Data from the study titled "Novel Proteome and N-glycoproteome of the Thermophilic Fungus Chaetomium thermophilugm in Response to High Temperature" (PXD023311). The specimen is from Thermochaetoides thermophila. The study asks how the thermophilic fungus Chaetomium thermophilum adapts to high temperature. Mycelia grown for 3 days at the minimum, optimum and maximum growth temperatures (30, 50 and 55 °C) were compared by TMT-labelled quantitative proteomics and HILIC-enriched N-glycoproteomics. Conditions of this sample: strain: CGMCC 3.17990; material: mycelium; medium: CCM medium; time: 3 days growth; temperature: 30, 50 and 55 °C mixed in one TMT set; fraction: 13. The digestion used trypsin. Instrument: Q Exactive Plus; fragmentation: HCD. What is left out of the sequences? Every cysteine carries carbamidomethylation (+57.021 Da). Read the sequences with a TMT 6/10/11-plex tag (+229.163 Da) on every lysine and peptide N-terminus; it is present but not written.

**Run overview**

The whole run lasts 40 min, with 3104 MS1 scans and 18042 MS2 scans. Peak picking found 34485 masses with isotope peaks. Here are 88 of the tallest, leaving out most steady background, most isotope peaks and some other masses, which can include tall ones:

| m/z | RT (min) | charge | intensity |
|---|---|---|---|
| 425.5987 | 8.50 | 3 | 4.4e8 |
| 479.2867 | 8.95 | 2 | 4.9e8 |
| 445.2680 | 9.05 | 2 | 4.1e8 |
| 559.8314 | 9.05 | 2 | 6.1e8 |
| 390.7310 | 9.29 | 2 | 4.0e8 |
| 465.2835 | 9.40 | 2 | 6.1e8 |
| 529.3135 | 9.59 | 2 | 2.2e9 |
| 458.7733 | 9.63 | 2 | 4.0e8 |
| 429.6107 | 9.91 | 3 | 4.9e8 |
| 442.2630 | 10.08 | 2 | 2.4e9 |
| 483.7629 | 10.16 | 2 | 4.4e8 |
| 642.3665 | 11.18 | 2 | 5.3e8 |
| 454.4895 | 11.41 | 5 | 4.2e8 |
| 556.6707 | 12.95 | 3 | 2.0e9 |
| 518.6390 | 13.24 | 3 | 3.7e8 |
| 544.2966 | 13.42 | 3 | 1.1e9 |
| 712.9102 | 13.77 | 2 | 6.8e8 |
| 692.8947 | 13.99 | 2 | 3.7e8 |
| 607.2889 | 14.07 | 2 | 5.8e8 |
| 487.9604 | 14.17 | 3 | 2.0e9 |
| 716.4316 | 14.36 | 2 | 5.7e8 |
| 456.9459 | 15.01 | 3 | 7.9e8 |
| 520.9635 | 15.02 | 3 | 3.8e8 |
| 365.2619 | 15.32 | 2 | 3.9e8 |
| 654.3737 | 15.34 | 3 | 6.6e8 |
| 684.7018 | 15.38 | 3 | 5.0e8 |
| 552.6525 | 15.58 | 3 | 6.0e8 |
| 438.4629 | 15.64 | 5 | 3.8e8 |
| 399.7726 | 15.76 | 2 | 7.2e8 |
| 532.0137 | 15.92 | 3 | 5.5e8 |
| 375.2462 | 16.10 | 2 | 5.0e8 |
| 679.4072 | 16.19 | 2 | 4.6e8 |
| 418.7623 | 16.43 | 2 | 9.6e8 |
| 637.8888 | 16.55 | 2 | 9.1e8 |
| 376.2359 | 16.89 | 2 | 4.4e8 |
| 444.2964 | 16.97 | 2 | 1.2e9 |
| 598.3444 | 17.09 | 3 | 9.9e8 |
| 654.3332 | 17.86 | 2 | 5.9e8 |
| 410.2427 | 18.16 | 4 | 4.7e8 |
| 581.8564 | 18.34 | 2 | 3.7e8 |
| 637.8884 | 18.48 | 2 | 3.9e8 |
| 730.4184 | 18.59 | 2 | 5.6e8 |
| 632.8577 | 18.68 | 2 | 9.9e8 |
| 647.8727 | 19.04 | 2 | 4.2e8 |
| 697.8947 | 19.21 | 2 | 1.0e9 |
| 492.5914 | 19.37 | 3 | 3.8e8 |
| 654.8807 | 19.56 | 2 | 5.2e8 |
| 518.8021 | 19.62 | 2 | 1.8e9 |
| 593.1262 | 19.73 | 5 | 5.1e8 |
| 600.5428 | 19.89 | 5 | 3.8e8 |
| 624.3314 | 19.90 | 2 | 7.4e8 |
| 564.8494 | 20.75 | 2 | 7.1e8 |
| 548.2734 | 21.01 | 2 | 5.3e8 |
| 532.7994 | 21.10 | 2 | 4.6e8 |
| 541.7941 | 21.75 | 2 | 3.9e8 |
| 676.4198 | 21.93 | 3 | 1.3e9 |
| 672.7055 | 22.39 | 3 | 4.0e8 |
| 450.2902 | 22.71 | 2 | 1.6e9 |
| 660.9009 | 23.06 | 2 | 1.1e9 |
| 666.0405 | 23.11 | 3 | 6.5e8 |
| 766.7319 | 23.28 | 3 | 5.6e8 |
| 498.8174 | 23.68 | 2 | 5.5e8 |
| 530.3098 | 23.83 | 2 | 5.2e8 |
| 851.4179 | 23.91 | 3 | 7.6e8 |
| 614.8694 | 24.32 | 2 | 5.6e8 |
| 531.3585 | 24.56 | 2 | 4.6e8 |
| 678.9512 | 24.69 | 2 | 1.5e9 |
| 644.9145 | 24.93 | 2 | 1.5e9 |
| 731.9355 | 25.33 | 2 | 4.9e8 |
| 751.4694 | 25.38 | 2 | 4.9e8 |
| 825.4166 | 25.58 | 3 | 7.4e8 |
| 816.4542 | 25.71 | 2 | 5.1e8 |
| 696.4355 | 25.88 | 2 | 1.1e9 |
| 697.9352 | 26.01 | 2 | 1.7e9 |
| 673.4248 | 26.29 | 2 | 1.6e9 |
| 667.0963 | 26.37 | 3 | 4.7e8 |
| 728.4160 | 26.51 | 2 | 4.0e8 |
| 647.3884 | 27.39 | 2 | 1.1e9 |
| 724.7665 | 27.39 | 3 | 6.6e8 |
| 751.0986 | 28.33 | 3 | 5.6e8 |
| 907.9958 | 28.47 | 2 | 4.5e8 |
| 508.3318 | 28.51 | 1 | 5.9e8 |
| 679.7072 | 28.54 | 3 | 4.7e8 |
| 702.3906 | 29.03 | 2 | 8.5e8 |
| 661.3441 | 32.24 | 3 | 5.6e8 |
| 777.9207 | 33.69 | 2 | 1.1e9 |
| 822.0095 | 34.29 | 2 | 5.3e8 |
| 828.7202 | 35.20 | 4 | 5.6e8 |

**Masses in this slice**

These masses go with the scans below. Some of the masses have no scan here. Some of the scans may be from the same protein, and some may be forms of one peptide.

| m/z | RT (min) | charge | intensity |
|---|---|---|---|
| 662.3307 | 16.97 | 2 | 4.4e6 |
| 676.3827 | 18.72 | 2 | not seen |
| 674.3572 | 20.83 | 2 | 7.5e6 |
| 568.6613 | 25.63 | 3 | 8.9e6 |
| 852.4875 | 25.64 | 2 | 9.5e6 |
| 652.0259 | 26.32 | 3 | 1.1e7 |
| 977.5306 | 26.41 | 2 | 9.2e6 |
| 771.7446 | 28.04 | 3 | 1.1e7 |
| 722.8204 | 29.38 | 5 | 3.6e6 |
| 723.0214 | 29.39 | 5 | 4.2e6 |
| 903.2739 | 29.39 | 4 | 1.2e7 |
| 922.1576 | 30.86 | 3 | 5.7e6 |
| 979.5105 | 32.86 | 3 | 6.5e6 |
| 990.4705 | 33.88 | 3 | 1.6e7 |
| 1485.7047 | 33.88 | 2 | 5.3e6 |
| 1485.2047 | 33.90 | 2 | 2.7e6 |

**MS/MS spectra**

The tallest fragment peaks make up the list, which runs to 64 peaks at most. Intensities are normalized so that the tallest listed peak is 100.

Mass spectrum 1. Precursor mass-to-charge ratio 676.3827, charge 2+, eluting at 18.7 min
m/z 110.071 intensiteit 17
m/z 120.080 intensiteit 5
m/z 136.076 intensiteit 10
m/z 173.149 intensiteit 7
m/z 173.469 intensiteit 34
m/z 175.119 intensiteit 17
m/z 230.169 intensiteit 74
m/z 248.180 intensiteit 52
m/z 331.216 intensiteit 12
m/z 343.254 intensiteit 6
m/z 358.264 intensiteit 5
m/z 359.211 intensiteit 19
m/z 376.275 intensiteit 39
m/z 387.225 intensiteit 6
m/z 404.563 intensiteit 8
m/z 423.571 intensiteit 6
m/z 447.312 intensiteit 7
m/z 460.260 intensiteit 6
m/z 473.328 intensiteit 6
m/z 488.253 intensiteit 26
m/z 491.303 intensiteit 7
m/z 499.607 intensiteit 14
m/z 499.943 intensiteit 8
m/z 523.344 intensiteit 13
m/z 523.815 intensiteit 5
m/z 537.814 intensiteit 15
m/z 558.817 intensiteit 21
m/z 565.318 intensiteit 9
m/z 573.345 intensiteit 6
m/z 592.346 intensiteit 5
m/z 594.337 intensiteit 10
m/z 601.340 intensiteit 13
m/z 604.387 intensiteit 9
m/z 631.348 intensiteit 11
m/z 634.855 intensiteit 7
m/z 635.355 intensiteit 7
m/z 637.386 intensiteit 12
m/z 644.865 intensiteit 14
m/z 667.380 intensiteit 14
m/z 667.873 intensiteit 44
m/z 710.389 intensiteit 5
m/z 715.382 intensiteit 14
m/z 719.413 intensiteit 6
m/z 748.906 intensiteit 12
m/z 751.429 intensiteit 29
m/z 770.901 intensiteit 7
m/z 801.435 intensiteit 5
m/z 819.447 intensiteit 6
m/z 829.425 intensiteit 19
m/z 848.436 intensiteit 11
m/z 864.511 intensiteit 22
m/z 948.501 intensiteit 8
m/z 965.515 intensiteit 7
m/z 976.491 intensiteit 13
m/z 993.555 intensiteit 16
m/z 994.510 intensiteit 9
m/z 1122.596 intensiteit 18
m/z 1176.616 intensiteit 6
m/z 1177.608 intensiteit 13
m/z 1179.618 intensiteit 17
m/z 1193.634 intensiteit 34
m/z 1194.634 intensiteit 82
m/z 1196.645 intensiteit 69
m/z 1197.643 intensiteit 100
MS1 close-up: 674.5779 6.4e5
Peptide: EELNNFK (almost certain)
Protein: Uncharacterized protein (CTHT_0025180, G0S5W6, Chaetomium thermophilum)
Ion assignments: 120.08 = imm. F; 230.17 = intact tag; 331.22 = a1; 358.26 = y1-H2O; 359.21 = b1; 376.28 = y1; 460.26 = a2; 488.25 = b2; 523.34 = y2; 573.35 = a3; 601.34 = b3; 637.39 = y3; 667.38 = precursor-H2O^2; 667.87 = precursor-NH3^2; 715.38 = b4; 751.43 = y4; 829.43 = b5; 864.51 = y5; 948.50 = a6; 976.49 = b6; 993.56 = y6

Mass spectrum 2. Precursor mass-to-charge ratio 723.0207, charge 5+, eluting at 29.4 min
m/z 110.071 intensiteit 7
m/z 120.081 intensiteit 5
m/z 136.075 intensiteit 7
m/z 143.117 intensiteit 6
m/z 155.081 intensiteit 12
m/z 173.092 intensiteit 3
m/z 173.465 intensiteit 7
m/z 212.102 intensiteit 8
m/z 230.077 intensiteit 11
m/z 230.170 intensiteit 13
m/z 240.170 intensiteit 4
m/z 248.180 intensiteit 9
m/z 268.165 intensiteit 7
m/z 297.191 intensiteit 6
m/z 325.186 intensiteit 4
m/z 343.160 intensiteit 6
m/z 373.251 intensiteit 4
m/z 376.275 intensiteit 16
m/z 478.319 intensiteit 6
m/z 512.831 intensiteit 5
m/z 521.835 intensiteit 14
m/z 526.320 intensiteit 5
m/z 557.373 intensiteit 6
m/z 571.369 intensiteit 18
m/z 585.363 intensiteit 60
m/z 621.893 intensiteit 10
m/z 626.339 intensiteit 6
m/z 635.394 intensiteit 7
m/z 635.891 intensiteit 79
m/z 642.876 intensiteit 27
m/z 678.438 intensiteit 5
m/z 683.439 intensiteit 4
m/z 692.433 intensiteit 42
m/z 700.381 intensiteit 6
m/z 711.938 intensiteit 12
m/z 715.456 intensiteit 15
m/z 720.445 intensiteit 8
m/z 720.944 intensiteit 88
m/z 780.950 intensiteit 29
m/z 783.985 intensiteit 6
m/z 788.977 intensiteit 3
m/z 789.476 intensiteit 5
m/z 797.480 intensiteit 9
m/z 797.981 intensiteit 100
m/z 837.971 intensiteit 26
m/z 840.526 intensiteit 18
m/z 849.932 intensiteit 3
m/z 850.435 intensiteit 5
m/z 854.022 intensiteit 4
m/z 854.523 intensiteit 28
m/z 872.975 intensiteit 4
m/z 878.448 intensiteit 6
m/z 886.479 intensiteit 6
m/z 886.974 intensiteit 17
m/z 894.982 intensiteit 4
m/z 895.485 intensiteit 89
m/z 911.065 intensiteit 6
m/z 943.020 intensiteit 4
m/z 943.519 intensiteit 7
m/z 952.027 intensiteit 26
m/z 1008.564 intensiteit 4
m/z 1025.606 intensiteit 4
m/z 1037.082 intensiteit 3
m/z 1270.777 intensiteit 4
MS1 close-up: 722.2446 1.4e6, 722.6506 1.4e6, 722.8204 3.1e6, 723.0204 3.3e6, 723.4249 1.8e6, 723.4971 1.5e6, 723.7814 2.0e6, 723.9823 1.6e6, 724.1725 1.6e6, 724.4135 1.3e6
Peptide: TGKPLSVELGPGLLN(+0.98)NIYDGIQRPLEK picked at isotope +1 (more likely than not) / TGKPLSVELGPGLLNN(+0.98)IYDGIQRPLEK picked at isotope +1 (less likely)
Protein: V-type proton ATPase catalytic subunit A (CTHT_0027860, G0S792, Chaetomium thermophilum)
Ion assignments (best match): 136.08 = imm. Y; 155.08 = internal GP; 212.10 = internal GPG; 230.08 = internal N(+0.98)N; 230.17 = intact tag; 268.17 = internal LGP; 325.19 = internal LGPG; 343.16 = internal LN(+0.98)N; 373.25 = b3^2; 376.28 = y1; 478.32 = b5^2; 512.83 = b6-H2O^2; 521.84 = b6^2; 571.37 = b7^2; 585.36 = y8^2; 635.89 = b8^2; 642.88 = y9^2; 692.43 = b9^2; 711.94 = b10-H2O^2; 715.46 = y4; 720.94 = b10^2; 780.95 = y11^2; 788.98 = b12-H2O^2; 789.48 = b12-H2O^2 iso1; 797.98 = b12^2; 837.97 = y12^2; 854.52 = b13^2; 886.48 = y13-H2O^2; 886.97 = y13-NH3^2; 895.49 = y13^2; 911.07 = b14^2; 943.02 = y14-H2O^2; 943.52 = y14-NH3^2; 952.03 = y14^2; 1008.56 = y15^2; 1025.61 = b16^2; 1037.08 = y16^2; 1270.78 = b8

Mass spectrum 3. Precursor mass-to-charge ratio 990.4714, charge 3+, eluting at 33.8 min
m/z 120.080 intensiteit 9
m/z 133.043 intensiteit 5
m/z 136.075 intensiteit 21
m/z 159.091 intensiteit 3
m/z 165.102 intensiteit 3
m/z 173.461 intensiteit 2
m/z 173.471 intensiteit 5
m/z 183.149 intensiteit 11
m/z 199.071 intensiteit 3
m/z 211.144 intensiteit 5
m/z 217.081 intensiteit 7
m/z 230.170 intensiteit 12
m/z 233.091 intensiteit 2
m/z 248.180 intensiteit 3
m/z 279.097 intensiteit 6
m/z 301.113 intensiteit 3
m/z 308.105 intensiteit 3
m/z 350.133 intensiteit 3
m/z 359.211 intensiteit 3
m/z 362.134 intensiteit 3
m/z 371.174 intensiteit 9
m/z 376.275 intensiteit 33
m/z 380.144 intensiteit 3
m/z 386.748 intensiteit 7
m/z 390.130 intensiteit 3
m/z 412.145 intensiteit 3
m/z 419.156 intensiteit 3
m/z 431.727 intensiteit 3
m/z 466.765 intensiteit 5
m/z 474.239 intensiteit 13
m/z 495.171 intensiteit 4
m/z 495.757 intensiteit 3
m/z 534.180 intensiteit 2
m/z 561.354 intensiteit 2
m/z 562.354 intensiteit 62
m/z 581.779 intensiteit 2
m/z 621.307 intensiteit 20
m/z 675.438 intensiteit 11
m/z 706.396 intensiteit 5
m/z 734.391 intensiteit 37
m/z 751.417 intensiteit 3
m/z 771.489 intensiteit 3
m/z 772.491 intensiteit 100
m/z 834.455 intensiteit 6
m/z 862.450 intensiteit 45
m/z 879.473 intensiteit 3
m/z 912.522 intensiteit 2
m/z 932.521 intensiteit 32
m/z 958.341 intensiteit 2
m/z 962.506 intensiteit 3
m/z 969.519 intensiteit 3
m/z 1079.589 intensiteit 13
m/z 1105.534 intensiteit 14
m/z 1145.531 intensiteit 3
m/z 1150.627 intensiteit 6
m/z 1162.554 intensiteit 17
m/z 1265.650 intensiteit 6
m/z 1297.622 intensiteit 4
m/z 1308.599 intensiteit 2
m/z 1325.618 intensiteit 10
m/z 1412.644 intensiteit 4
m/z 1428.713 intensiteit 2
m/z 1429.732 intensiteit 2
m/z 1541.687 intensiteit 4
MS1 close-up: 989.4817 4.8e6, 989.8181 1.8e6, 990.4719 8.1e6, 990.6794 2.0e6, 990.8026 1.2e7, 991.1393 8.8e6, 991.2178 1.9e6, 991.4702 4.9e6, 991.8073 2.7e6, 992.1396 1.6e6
Peptide: EDFLQQN(+0.98)GYSEYDAFCPIWK (almost certain)
Protein: V-type proton ATPase catalytic subunit A (CTHT_0027860, G0S792, Chaetomium thermophilum)
Ion assignments: 120.08 = imm. F; 133.04 = imm. C(cam); 136.08 = imm. Y; 159.09 = imm. W; 183.15 = internal PI-CO; 199.07 = internal SE-H2O; 211.14 = internal PI; 217.08 = internal SE; 230.17 = intact tag; 279.10 = internal YD; 301.11 = internal QN(+0.98)G; 308.11 = internal FC; 350.13 = internal YDA; 359.21 = b1; 362.13 = internal YSE-H2O; 371.17 = internal CPI; 376.28 = y1; 380.14 = internal YSE; 386.75 = y4^2; 466.77 = y5^2; 474.24 = b2; 495.17 = internal SEYD; 562.35 = y2; 621.31 = b3; 675.44 = y3; 706.40 = a4; 734.39 = b4; 772.49 = y4; 834.46 = a5; 862.45 = b5; 932.52 = y5; 1079.59 = y6; 1105.53 = b7; 1145.53 = b8-NH3; 1150.63 = y7; 1162.55 = b8; 1265.65 = y8; 1297.62 = a9; 1308.60 = b9-NH3; 1325.62 = b9; 1412.64 = b10; 1428.71 = y9; 1541.69 = b11

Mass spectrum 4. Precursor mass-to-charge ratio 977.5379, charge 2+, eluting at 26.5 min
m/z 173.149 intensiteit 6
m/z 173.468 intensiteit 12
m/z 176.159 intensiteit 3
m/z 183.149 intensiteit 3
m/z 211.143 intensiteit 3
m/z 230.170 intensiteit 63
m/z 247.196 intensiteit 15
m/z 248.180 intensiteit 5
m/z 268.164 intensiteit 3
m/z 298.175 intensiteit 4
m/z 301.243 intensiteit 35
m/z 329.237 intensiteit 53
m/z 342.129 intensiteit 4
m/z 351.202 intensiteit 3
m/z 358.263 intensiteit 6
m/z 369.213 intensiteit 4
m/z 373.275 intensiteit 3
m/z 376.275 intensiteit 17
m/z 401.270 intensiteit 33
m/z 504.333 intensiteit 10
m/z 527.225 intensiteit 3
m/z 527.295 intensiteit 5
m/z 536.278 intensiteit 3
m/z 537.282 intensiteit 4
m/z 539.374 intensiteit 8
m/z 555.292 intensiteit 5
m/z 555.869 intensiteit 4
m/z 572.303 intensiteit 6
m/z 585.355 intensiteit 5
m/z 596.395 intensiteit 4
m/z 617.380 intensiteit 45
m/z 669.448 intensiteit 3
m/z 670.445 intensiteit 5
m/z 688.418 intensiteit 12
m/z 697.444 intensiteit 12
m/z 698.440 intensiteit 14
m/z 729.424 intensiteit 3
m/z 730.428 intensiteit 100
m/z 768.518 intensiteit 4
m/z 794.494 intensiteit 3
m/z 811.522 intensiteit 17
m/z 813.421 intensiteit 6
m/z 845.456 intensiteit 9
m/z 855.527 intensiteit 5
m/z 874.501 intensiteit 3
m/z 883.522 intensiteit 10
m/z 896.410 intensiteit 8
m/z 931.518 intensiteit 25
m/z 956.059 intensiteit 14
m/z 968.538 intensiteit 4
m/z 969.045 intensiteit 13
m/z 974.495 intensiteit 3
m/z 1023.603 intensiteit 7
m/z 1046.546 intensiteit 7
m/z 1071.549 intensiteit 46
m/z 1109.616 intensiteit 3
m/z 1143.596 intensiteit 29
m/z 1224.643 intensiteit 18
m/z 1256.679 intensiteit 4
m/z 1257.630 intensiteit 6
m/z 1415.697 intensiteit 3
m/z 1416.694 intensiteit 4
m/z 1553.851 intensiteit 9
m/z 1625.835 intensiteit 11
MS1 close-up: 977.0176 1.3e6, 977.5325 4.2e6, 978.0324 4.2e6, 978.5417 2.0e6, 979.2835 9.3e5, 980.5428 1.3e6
Peptide: VPLGTWPEDPEQK (almost certain)
Protein: Methyltransferase-like protein (CTHT_0004390, G0RZV9, Chaetomium thermophilum)
Ion assignments: 183.15 = internal PL-CO; 211.14 = internal PL; 230.17 = intact tag; 268.16 = internal PLG; 301.24 = a1; 329.24 = b1; 342.13 = internal PED; 358.26 = y1-H2O; 369.21 = internal PLGT; 376.28 = y1; 504.33 = y2; 536.28 = y7^2; 539.37 = b3; 555.29 = internal PLGTW; 596.40 = b4; 669.45 = a5; 697.44 = b5; 730.43 = y4; 813.42 = y12^2; 845.46 = y5; 855.53 = a6; 883.52 = b6; 968.54 = precursor-H2O^2; 974.50 = y6; 1071.55 = y7; 1109.62 = b8; 1224.64 = b9; 1257.63 = y8; 1415.70 = y10; 1416.69 = y10 iso1; 1625.84 = y12

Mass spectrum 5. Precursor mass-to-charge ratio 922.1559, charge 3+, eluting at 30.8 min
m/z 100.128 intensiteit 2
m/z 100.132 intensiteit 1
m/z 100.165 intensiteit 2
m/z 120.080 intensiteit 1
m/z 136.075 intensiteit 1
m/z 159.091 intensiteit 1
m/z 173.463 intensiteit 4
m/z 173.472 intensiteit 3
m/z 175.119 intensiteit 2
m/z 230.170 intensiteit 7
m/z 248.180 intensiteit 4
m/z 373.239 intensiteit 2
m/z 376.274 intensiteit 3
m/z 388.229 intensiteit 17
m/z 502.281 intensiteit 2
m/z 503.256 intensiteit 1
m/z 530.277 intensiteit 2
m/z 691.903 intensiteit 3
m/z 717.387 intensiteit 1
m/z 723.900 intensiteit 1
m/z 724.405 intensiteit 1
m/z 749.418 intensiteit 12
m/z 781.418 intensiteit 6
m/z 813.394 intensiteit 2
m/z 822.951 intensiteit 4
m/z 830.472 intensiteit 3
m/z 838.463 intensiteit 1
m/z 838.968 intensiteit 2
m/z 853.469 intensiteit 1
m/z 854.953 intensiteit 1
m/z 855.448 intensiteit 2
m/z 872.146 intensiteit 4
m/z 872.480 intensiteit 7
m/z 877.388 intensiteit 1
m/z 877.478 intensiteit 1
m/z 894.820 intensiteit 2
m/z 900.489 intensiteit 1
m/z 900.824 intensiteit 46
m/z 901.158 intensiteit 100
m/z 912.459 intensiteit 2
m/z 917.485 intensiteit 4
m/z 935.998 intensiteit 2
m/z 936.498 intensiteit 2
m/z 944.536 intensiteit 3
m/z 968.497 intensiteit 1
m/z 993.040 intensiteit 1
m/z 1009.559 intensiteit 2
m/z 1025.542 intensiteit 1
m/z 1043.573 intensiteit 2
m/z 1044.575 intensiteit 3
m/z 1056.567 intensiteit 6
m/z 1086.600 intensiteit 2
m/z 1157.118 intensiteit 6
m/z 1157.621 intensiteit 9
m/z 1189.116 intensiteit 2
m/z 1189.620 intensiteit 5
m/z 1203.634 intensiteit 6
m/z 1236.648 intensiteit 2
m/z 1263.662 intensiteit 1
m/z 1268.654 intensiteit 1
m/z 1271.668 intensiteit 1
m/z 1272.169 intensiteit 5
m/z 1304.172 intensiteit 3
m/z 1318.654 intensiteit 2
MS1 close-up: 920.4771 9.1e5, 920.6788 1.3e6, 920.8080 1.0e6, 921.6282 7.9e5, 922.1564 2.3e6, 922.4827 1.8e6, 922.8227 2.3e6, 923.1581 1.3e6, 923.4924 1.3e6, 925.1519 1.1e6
Peptide: GNEM(+15.99)AEVLKDFPELTIDVGGR (almost certain)
Protein: V-type proton ATPase catalytic subunit A (CTHT_0027860, G0S792, Chaetomium thermophilum)
Ion assignments: 120.08 = imm. F; 175.12 = y1; 230.17 = intact tag; 373.24 = a2; 388.23 = y4; 502.28 = a3; 503.26 = y5; 530.28 = b3; 717.39 = y7; 723.90 = b9^2; 724.41 = b9^2 iso1; 781.42 = b10^2; 813.39 = b6-CH4SO; 830.47 = y8; 838.46 = y13^2; 838.97 = y13^2 iso1; 854.95 = b11^2; 855.45 = b11^2 iso1; 877.39 = b6; 900.82 = precursor-CH4SO^3; 901.16 = precursor-CH4SO^3 iso1; 912.46 = b7-CH4SO; 944.54 = y15^2; 1025.54 = b8-CH4SO; 1044.58 = y17^2; 1056.57 = y10; 1189.12 = b17^2; 1189.62 = b17^2 iso1; 1203.63 = y11; 1318.65 = y12

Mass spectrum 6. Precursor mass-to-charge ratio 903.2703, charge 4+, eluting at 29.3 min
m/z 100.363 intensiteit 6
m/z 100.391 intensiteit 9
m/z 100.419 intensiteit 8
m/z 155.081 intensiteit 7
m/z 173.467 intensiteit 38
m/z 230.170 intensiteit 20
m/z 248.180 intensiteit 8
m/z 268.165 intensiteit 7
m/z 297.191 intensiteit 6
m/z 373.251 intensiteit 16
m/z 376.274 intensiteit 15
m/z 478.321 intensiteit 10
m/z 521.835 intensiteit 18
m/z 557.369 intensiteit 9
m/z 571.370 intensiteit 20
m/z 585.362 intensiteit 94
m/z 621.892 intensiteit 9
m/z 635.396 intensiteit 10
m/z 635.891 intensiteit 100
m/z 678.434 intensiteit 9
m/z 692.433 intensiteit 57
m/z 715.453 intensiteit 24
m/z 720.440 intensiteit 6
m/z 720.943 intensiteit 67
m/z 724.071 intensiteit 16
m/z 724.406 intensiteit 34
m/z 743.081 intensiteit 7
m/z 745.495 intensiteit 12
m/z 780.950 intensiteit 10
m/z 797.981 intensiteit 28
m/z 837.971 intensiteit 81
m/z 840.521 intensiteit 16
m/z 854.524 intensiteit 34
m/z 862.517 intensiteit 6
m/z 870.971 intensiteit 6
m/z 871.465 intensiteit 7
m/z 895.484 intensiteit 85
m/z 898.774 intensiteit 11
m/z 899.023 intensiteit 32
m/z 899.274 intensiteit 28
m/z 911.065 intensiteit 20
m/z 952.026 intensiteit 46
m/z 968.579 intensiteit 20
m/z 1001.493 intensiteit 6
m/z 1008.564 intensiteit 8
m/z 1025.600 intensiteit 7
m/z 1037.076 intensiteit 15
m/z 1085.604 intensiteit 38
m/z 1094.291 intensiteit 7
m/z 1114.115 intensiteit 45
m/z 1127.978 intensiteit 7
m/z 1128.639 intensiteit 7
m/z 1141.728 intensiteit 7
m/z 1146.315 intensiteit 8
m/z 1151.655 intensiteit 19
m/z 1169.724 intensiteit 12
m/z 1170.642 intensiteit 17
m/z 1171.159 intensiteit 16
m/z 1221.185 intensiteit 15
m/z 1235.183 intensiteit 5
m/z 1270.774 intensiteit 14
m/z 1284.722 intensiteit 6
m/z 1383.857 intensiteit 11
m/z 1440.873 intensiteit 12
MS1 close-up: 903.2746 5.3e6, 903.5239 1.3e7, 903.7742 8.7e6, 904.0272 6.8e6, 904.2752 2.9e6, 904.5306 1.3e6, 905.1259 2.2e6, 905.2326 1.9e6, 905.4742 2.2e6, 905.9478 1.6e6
Peptide: TGKPLSVELGPGLLN(+0.98)NIYDGIQRPLEK (almost certain)
Protein: V-type proton ATPase catalytic subunit A (CTHT_0027860, G0S792, Chaetomium thermophilum)
Ion assignments: 155.08 = internal GP; 230.17 = intact tag; 268.17 = internal LGP; 373.25 = b3^2; 376.27 = y1; 478.32 = b5^2; 521.84 = b6^2; 571.37 = b7^2; 585.36 = y8^2; 635.89 = b8^2; 692.43 = b9^2; 715.45 = y4; 720.94 = b10^2; 724.07 = y17^3; 724.41 = y10^2; 743.08 = y18^3; 745.50 = b3; 780.95 = y11^2; 797.98 = b12^2; 837.97 = y12^2; 854.52 = b13^2; 895.48 = y13^2; 898.77 = precursor-H2O^4; 899.02 = precursor-NH3^4; 899.27 = precursor-NH3^4 iso1; 911.07 = b14^2; 952.03 = y14^2; 968.58 = b15^2; 1008.56 = y15^2; 1025.60 = b16^2; 1037.08 = y16^2; 1085.60 = y17^2; 1114.12 = y18^2; 1141.73 = b7; 1169.72 = y8; 1221.19 = b19^2; 1235.18 = y20^2; 1270.77 = b8; 1284.72 = y21^2; 1383.86 = b9; 1440.87 = b10

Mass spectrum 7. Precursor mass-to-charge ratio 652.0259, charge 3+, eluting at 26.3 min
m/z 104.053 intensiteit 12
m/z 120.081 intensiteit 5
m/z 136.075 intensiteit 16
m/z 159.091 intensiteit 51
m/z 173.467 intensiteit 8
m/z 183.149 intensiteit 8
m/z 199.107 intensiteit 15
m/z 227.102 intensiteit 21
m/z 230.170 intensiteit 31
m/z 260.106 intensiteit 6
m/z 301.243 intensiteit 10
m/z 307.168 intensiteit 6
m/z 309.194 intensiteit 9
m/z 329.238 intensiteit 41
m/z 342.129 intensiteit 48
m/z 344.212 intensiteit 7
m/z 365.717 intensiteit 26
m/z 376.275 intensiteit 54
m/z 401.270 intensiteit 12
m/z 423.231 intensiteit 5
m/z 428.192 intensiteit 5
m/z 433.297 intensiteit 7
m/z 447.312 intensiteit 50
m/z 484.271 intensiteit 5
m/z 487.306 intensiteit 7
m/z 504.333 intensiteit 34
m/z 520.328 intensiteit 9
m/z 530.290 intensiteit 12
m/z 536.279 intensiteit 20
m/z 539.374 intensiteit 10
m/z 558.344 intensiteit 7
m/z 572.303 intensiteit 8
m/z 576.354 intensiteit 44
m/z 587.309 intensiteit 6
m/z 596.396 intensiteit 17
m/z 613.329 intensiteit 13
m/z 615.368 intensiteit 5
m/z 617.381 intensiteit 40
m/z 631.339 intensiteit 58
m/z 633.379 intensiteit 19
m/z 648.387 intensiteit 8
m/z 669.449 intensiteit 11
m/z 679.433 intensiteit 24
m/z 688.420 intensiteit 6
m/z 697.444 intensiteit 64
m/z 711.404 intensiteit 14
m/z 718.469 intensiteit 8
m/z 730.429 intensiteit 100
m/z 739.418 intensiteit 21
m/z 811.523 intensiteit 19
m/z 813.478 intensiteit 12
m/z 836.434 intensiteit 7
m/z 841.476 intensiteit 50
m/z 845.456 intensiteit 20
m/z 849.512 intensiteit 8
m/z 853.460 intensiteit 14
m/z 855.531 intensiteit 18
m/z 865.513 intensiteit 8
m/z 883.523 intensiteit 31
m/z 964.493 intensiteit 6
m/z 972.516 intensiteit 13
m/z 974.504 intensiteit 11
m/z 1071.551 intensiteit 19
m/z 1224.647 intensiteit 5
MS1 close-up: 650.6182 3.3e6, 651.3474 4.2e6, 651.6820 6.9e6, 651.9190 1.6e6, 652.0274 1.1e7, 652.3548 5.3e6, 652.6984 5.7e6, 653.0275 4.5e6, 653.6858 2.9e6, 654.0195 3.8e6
The same neutral mass as scan 4, at another charge and at about the same time. The peaks in common include that scan's b9, y1, y2, y4, y5, y6, y7 and y7^2.
Peptide: VPLGTWPEDPEQK (almost certain)
Protein: Methyltransferase-like protein (CTHT_0004390, G0RZV9, Chaetomium thermophilum)
Ion assignments: 159.09 = imm. W; 199.11 = internal PE-CO; 227.10 = internal PE; 230.17 = intact tag; 301.24 = a1; 329.24 = b1; 342.13 = internal PED; 365.72 = y4^2; 376.28 = y1; 423.23 = y5^2; 487.31 = y2-NH3; 504.33 = y2; 536.28 = y7^2; 539.37 = b3; 596.40 = b4; 615.37 = y3-H2O; 633.38 = y3; 669.45 = a5; 679.43 = b5-H2O; 697.44 = b5; 730.43 = y4; 845.46 = y5; 855.53 = a6; 865.51 = b6-H2O; 883.52 = b6; 974.50 = y6; 1071.55 = y7; 1224.65 = b9
Probably mixed in: NWTPIMQNYEAK, 3+, precursor 651.68. Ions: 447.31 = y2; 530.29 = b2; 576.35 = y3; 631.34 = b3; 739.42 = y4; 841.48 = b5; 853.46 = y5; 972.52 = b6

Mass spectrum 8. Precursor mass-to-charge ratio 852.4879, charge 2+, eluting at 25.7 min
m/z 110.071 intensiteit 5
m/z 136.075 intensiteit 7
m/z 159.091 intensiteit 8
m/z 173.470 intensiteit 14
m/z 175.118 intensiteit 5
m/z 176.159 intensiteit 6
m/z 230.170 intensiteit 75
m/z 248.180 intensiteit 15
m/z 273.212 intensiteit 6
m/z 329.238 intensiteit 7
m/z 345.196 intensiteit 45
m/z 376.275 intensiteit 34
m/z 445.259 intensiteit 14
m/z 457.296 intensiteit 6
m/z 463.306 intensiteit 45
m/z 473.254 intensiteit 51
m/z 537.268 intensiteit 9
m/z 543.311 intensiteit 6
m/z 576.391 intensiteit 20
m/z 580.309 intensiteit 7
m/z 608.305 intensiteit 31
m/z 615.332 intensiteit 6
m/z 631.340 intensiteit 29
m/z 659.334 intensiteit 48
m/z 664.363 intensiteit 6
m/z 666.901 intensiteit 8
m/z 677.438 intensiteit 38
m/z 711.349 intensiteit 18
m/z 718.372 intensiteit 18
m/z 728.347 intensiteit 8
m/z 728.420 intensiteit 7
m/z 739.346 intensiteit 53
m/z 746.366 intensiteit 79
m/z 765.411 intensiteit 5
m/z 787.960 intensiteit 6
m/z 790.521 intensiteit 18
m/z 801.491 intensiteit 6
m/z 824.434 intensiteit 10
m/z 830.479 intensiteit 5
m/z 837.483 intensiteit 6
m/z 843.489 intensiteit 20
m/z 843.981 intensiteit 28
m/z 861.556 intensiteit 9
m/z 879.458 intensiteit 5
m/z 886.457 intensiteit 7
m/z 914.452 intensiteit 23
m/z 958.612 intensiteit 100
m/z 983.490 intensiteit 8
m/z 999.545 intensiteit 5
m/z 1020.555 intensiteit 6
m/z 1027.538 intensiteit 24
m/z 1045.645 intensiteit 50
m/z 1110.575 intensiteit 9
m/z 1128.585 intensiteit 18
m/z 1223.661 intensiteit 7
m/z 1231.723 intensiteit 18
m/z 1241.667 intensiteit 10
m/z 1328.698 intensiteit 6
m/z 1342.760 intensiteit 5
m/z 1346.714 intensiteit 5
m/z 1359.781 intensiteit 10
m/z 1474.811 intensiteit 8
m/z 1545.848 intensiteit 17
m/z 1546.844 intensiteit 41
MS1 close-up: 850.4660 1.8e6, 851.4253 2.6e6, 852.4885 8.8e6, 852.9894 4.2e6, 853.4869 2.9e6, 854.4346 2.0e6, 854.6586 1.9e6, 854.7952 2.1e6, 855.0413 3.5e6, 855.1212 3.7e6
Peptide: DQWSPALTISK (almost certain)
Protein: Ubiquitin-conjugating enzyme E2-16 kDa (CTHT_0016670, G0S2B7, Chaetomium thermophilum)
Ion assignments: 159.09 = imm. W; 230.17 = intact tag; 345.20 = b1; 376.28 = y1; 445.26 = a2; 463.31 = y2; 473.25 = b2; 576.39 = y3; 631.34 = a3; 659.33 = b3; 677.44 = y4; 718.37 = a4; 746.37 = b4; 790.52 = y5; 843.49 = precursor-H2O^2; 843.98 = precursor-NH3^2; 861.56 = y6; 886.46 = a6; 914.45 = b6; 958.61 = y7; 999.55 = a7; 1027.54 = b7; 1045.65 = y8; 1110.58 = b8-H2O; 1128.59 = b8; 1223.66 = b9-H2O; 1231.72 = y9; 1241.67 = b9; 1328.70 = b10; 1342.76 = y10-NH3; 1359.78 = y10

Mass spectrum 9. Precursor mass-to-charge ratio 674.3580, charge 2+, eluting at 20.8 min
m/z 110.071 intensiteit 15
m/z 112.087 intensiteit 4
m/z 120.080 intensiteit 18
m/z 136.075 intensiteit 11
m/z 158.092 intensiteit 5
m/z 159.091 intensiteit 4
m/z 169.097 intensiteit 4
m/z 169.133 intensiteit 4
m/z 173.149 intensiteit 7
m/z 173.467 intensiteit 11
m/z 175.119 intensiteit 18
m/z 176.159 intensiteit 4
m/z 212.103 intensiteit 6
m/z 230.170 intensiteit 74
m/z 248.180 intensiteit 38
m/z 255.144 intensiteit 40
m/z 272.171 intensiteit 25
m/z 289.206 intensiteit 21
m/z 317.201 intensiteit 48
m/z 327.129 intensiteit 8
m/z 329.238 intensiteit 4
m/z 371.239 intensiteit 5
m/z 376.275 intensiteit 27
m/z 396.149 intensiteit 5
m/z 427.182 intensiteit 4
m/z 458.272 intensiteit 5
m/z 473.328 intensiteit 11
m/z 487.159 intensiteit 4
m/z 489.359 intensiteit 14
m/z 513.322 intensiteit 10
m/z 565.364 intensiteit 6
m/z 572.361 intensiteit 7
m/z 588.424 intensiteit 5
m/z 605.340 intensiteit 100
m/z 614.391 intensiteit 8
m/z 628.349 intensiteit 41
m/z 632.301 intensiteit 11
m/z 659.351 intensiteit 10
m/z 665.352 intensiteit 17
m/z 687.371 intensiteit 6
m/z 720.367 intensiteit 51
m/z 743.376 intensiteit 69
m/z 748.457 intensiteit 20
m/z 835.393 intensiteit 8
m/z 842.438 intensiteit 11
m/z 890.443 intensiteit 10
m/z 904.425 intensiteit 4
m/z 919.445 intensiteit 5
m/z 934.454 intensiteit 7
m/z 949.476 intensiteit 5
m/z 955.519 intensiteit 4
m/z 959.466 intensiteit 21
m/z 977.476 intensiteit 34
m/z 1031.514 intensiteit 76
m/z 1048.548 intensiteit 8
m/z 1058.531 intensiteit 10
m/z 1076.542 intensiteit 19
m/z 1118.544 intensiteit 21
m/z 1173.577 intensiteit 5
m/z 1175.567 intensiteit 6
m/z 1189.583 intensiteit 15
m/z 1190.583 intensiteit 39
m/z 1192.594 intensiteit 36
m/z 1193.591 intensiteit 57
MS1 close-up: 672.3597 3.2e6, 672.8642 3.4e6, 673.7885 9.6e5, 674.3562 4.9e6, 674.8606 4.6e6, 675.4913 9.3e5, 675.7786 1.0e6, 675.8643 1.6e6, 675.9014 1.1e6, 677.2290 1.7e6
Peptide: SPVDDFSVPR (almost certain)
Protein: Uncharacterized protein (CTHT_0025180, G0S5W6, Chaetomium thermophilum)
Ion assignments: 112.09 = imm. R-NH3; 120.08 = imm. F; 158.09 = y1-NH3; 175.12 = y1; 230.17 = intact tag; 255.14 = y2-NH3; 272.17 = y2; 289.21 = a1; 317.20 = b1; 371.24 = y3; 427.18 = internal PVDD; 458.27 = y4; 513.32 = b3; 605.34 = y5; 628.35 = b4; 665.35 = precursor-H2O^2; 720.37 = y6; 743.38 = b5; 835.39 = y7; 890.44 = b6; 934.45 = y8; 949.48 = a7; 959.47 = b7-H2O; 977.48 = b7; 1031.51 = y9; 1048.55 = a8; 1058.53 = b8-H2O; 1076.54 = b8

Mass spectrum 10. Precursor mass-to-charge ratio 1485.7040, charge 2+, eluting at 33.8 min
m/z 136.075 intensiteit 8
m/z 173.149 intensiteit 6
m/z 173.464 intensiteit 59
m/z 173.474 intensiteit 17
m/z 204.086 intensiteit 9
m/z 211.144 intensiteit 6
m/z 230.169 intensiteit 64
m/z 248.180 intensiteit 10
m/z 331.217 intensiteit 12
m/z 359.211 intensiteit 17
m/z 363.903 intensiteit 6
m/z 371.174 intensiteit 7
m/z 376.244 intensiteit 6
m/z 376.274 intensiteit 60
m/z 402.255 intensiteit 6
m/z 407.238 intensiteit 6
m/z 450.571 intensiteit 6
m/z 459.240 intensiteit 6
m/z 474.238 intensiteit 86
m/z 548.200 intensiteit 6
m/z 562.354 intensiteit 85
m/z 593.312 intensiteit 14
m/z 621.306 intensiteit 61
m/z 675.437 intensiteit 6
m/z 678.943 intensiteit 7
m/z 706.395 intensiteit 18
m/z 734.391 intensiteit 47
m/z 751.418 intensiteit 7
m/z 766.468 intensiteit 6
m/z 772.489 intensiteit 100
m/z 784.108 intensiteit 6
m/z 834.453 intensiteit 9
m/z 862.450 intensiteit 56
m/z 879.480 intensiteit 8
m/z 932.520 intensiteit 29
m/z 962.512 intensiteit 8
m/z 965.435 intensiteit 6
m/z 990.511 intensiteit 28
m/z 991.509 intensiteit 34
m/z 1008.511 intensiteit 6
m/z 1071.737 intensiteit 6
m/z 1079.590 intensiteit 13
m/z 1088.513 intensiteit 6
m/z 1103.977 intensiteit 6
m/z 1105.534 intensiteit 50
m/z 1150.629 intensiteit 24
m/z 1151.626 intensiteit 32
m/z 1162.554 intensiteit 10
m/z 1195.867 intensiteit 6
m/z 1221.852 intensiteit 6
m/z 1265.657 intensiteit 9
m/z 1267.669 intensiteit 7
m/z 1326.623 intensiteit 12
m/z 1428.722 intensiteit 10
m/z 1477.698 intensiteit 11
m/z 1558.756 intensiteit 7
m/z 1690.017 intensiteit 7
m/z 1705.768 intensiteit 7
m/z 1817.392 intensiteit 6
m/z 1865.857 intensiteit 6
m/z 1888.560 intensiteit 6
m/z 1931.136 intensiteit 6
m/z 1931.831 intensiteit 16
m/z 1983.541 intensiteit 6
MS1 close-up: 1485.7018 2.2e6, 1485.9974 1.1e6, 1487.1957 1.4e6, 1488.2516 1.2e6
Peptide: EDFLQQN(+0.98)GYSEYDAFCPIWK picked at isotope +1 (highly likely)
Protein: V-type proton ATPase catalytic subunit A (CTHT_0027860, G0S792, Chaetomium thermophilum)
Ion assignments: 136.08 = imm. Y; 211.14 = internal PI; 230.17 = intact tag; 331.22 = a1; 359.21 = b1; 371.17 = internal CPI; 376.27 = y1; 474.24 = b2; 562.35 = y2; 593.31 = a3; 621.31 = b3; 675.44 = y3; 706.40 = a4; 734.39 = b4; 772.49 = y4; 834.45 = a5; 862.45 = b5; 932.52 = y5; 962.51 = a6; 990.51 = b6; 991.51 = b6 iso1; 1079.59 = y6; 1088.51 = b7-NH3; 1105.53 = b7; 1150.63 = y7; 1151.63 = y7 iso1; 1162.55 = b8; 1265.66 = y8; 1428.72 = y9

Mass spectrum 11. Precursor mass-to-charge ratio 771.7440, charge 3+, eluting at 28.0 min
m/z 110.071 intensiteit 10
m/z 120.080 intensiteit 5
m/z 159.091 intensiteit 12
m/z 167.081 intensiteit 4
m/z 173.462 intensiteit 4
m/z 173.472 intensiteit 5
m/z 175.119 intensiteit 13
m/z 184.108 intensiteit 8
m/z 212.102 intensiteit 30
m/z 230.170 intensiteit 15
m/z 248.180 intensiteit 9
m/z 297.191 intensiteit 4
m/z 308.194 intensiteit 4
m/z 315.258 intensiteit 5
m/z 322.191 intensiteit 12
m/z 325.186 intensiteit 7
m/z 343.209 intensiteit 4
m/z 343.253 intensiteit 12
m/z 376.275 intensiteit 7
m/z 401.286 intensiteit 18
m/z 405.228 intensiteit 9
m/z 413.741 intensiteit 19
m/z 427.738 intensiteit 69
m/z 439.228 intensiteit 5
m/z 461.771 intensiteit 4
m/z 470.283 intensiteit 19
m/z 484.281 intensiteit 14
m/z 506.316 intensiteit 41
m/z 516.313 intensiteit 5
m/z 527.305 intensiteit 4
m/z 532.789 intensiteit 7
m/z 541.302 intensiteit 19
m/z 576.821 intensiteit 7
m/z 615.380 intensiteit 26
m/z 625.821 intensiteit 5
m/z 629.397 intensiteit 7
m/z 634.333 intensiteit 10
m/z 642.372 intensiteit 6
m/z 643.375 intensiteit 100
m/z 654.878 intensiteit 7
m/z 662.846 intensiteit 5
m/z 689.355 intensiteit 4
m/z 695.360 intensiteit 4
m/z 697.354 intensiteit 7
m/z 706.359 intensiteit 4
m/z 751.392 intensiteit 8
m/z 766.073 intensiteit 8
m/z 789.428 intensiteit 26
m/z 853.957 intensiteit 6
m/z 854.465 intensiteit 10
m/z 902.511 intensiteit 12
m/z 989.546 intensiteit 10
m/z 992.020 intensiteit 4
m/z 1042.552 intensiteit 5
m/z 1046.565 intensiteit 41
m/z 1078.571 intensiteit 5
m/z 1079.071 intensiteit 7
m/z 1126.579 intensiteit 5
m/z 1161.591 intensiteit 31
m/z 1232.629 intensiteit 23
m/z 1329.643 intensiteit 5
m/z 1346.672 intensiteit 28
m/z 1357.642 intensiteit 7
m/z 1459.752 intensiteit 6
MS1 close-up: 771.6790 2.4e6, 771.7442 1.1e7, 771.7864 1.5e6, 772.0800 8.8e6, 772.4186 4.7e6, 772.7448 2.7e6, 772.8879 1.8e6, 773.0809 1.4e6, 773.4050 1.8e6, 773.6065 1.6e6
Peptide: IYHPNINAN(+0.98)GSICLDILR (almost certain)
Protein: Ubiquitin-conjugating enzyme E2-16 kDa (CTHT_0016670, G0S2B7, Chaetomium thermophilum)
Ion assignments: 110.07 = imm. H; 175.12 = y1; 184.11 = internal PN-CO; 212.10 = internal PN; 230.17 = intact tag; 315.26 = a1; 322.19 = b3^2; 325.19 = internal PNI; 343.25 = b1; 401.29 = y3; 427.74 = b5^2; 439.23 = internal PNIN; 484.28 = b6^2; 506.32 = b2; 516.31 = y4; 532.79 = b7-NH3^2; 541.30 = b7^2; 576.82 = b8^2; 615.38 = a3; 625.82 = b9-NH3^2; 629.40 = y5; 634.33 = b9^2; 643.38 = b3; 662.85 = b10^2; 697.35 = b11-H2O^2; 706.36 = b11^2; 766.07 = precursor-NH3^3; 789.43 = y6; 854.47 = b5; 902.51 = y7; 989.55 = y8; 1046.57 = y9; 1161.59 = y10; 1232.63 = y11; 1329.64 = y12-NH3; 1346.67 = y12; 1459.75 = y13

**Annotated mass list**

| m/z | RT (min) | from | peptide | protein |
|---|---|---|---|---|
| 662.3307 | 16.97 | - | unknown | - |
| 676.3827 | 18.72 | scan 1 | EELNNFK | Uncharacterized protein (G0S5W6) |
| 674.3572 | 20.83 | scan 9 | SPVDDFSVPR | Uncharacterized protein (G0S5W6) |
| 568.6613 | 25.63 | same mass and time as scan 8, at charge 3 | DQWSPALTISK | Ubiquitin-conjugating enzyme E2-16 kDa (G0S2B7) |
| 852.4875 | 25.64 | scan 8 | DQWSPALTISK | Ubiquitin-conjugating enzyme E2-16 kDa (G0S2B7) |
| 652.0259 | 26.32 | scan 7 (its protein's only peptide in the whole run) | VPLGTWPEDPEQK | Methyltransferase-like protein (G0RZV9) (rests on one peptide) |
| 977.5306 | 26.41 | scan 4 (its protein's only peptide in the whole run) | VPLGTWPEDPEQK | Methyltransferase-like protein (G0RZV9) (rests on one peptide) |
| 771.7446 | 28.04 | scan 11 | IYHPNINAN(+0.98)GSICLDILR | Ubiquitin-conjugating enzyme E2-16 kDa (G0S2B7) |
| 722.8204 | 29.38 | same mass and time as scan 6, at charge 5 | TGKPLSVELGPGLLN(+0.98)NIYDGIQRPLEK | V-type proton ATPase catalytic subunit A (G0S792) |
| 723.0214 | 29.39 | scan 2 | TGKPLSVELGPGLLN(+0.98)NIYDGIQRPLEK picked at isotope +1 (uncertain) | V-type proton ATPase catalytic subunit A (G0S792) |
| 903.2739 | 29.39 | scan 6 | TGKPLSVELGPGLLN(+0.98)NIYDGIQRPLEK | V-type proton ATPase catalytic subunit A (G0S792) |
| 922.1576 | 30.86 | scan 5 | GNEM(+15.99)AEVLKDFPELTIDVGGR | V-type proton ATPase catalytic subunit A (G0S792) |
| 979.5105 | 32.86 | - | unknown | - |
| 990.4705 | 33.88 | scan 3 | EDFLQQN(+0.98)GYSEYDAFCPIWK | V-type proton ATPase catalytic subunit A (G0S792) |
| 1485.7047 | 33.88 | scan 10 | EDFLQQN(+0.98)GYSEYDAFCPIWK picked at isotope +1 | V-type proton ATPase catalytic subunit A (G0S792) |
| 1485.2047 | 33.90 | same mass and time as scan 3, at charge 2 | EDFLQQN(+0.98)GYSEYDAFCPIWK | V-type proton ATPase catalytic subunit A (G0S792) |

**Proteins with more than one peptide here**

- Scans 1 and 9: 2 peptides of Uncharacterized protein (CTHT_0025180, G0S5W6, Chaetomium thermophilum). These scans cover residues 242-251 and 776-782 of its 796 residues.
- Scans 2, 3, 5, 6 and 10: 3 peptides of V-type proton ATPase catalytic subunit A (CTHT_0027860, G0S792, Chaetomium thermophilum). These scans cover residues 281-307, 479-499 and 715-734 of its 809 residues.
- Scans 8 and 11: 2 peptides of Ubiquitin-conjugating enzyme E2-16 kDa (CTHT_0016670, G0S2B7, Chaetomium thermophilum). These scans cover residues 73-101 of its 147 residues.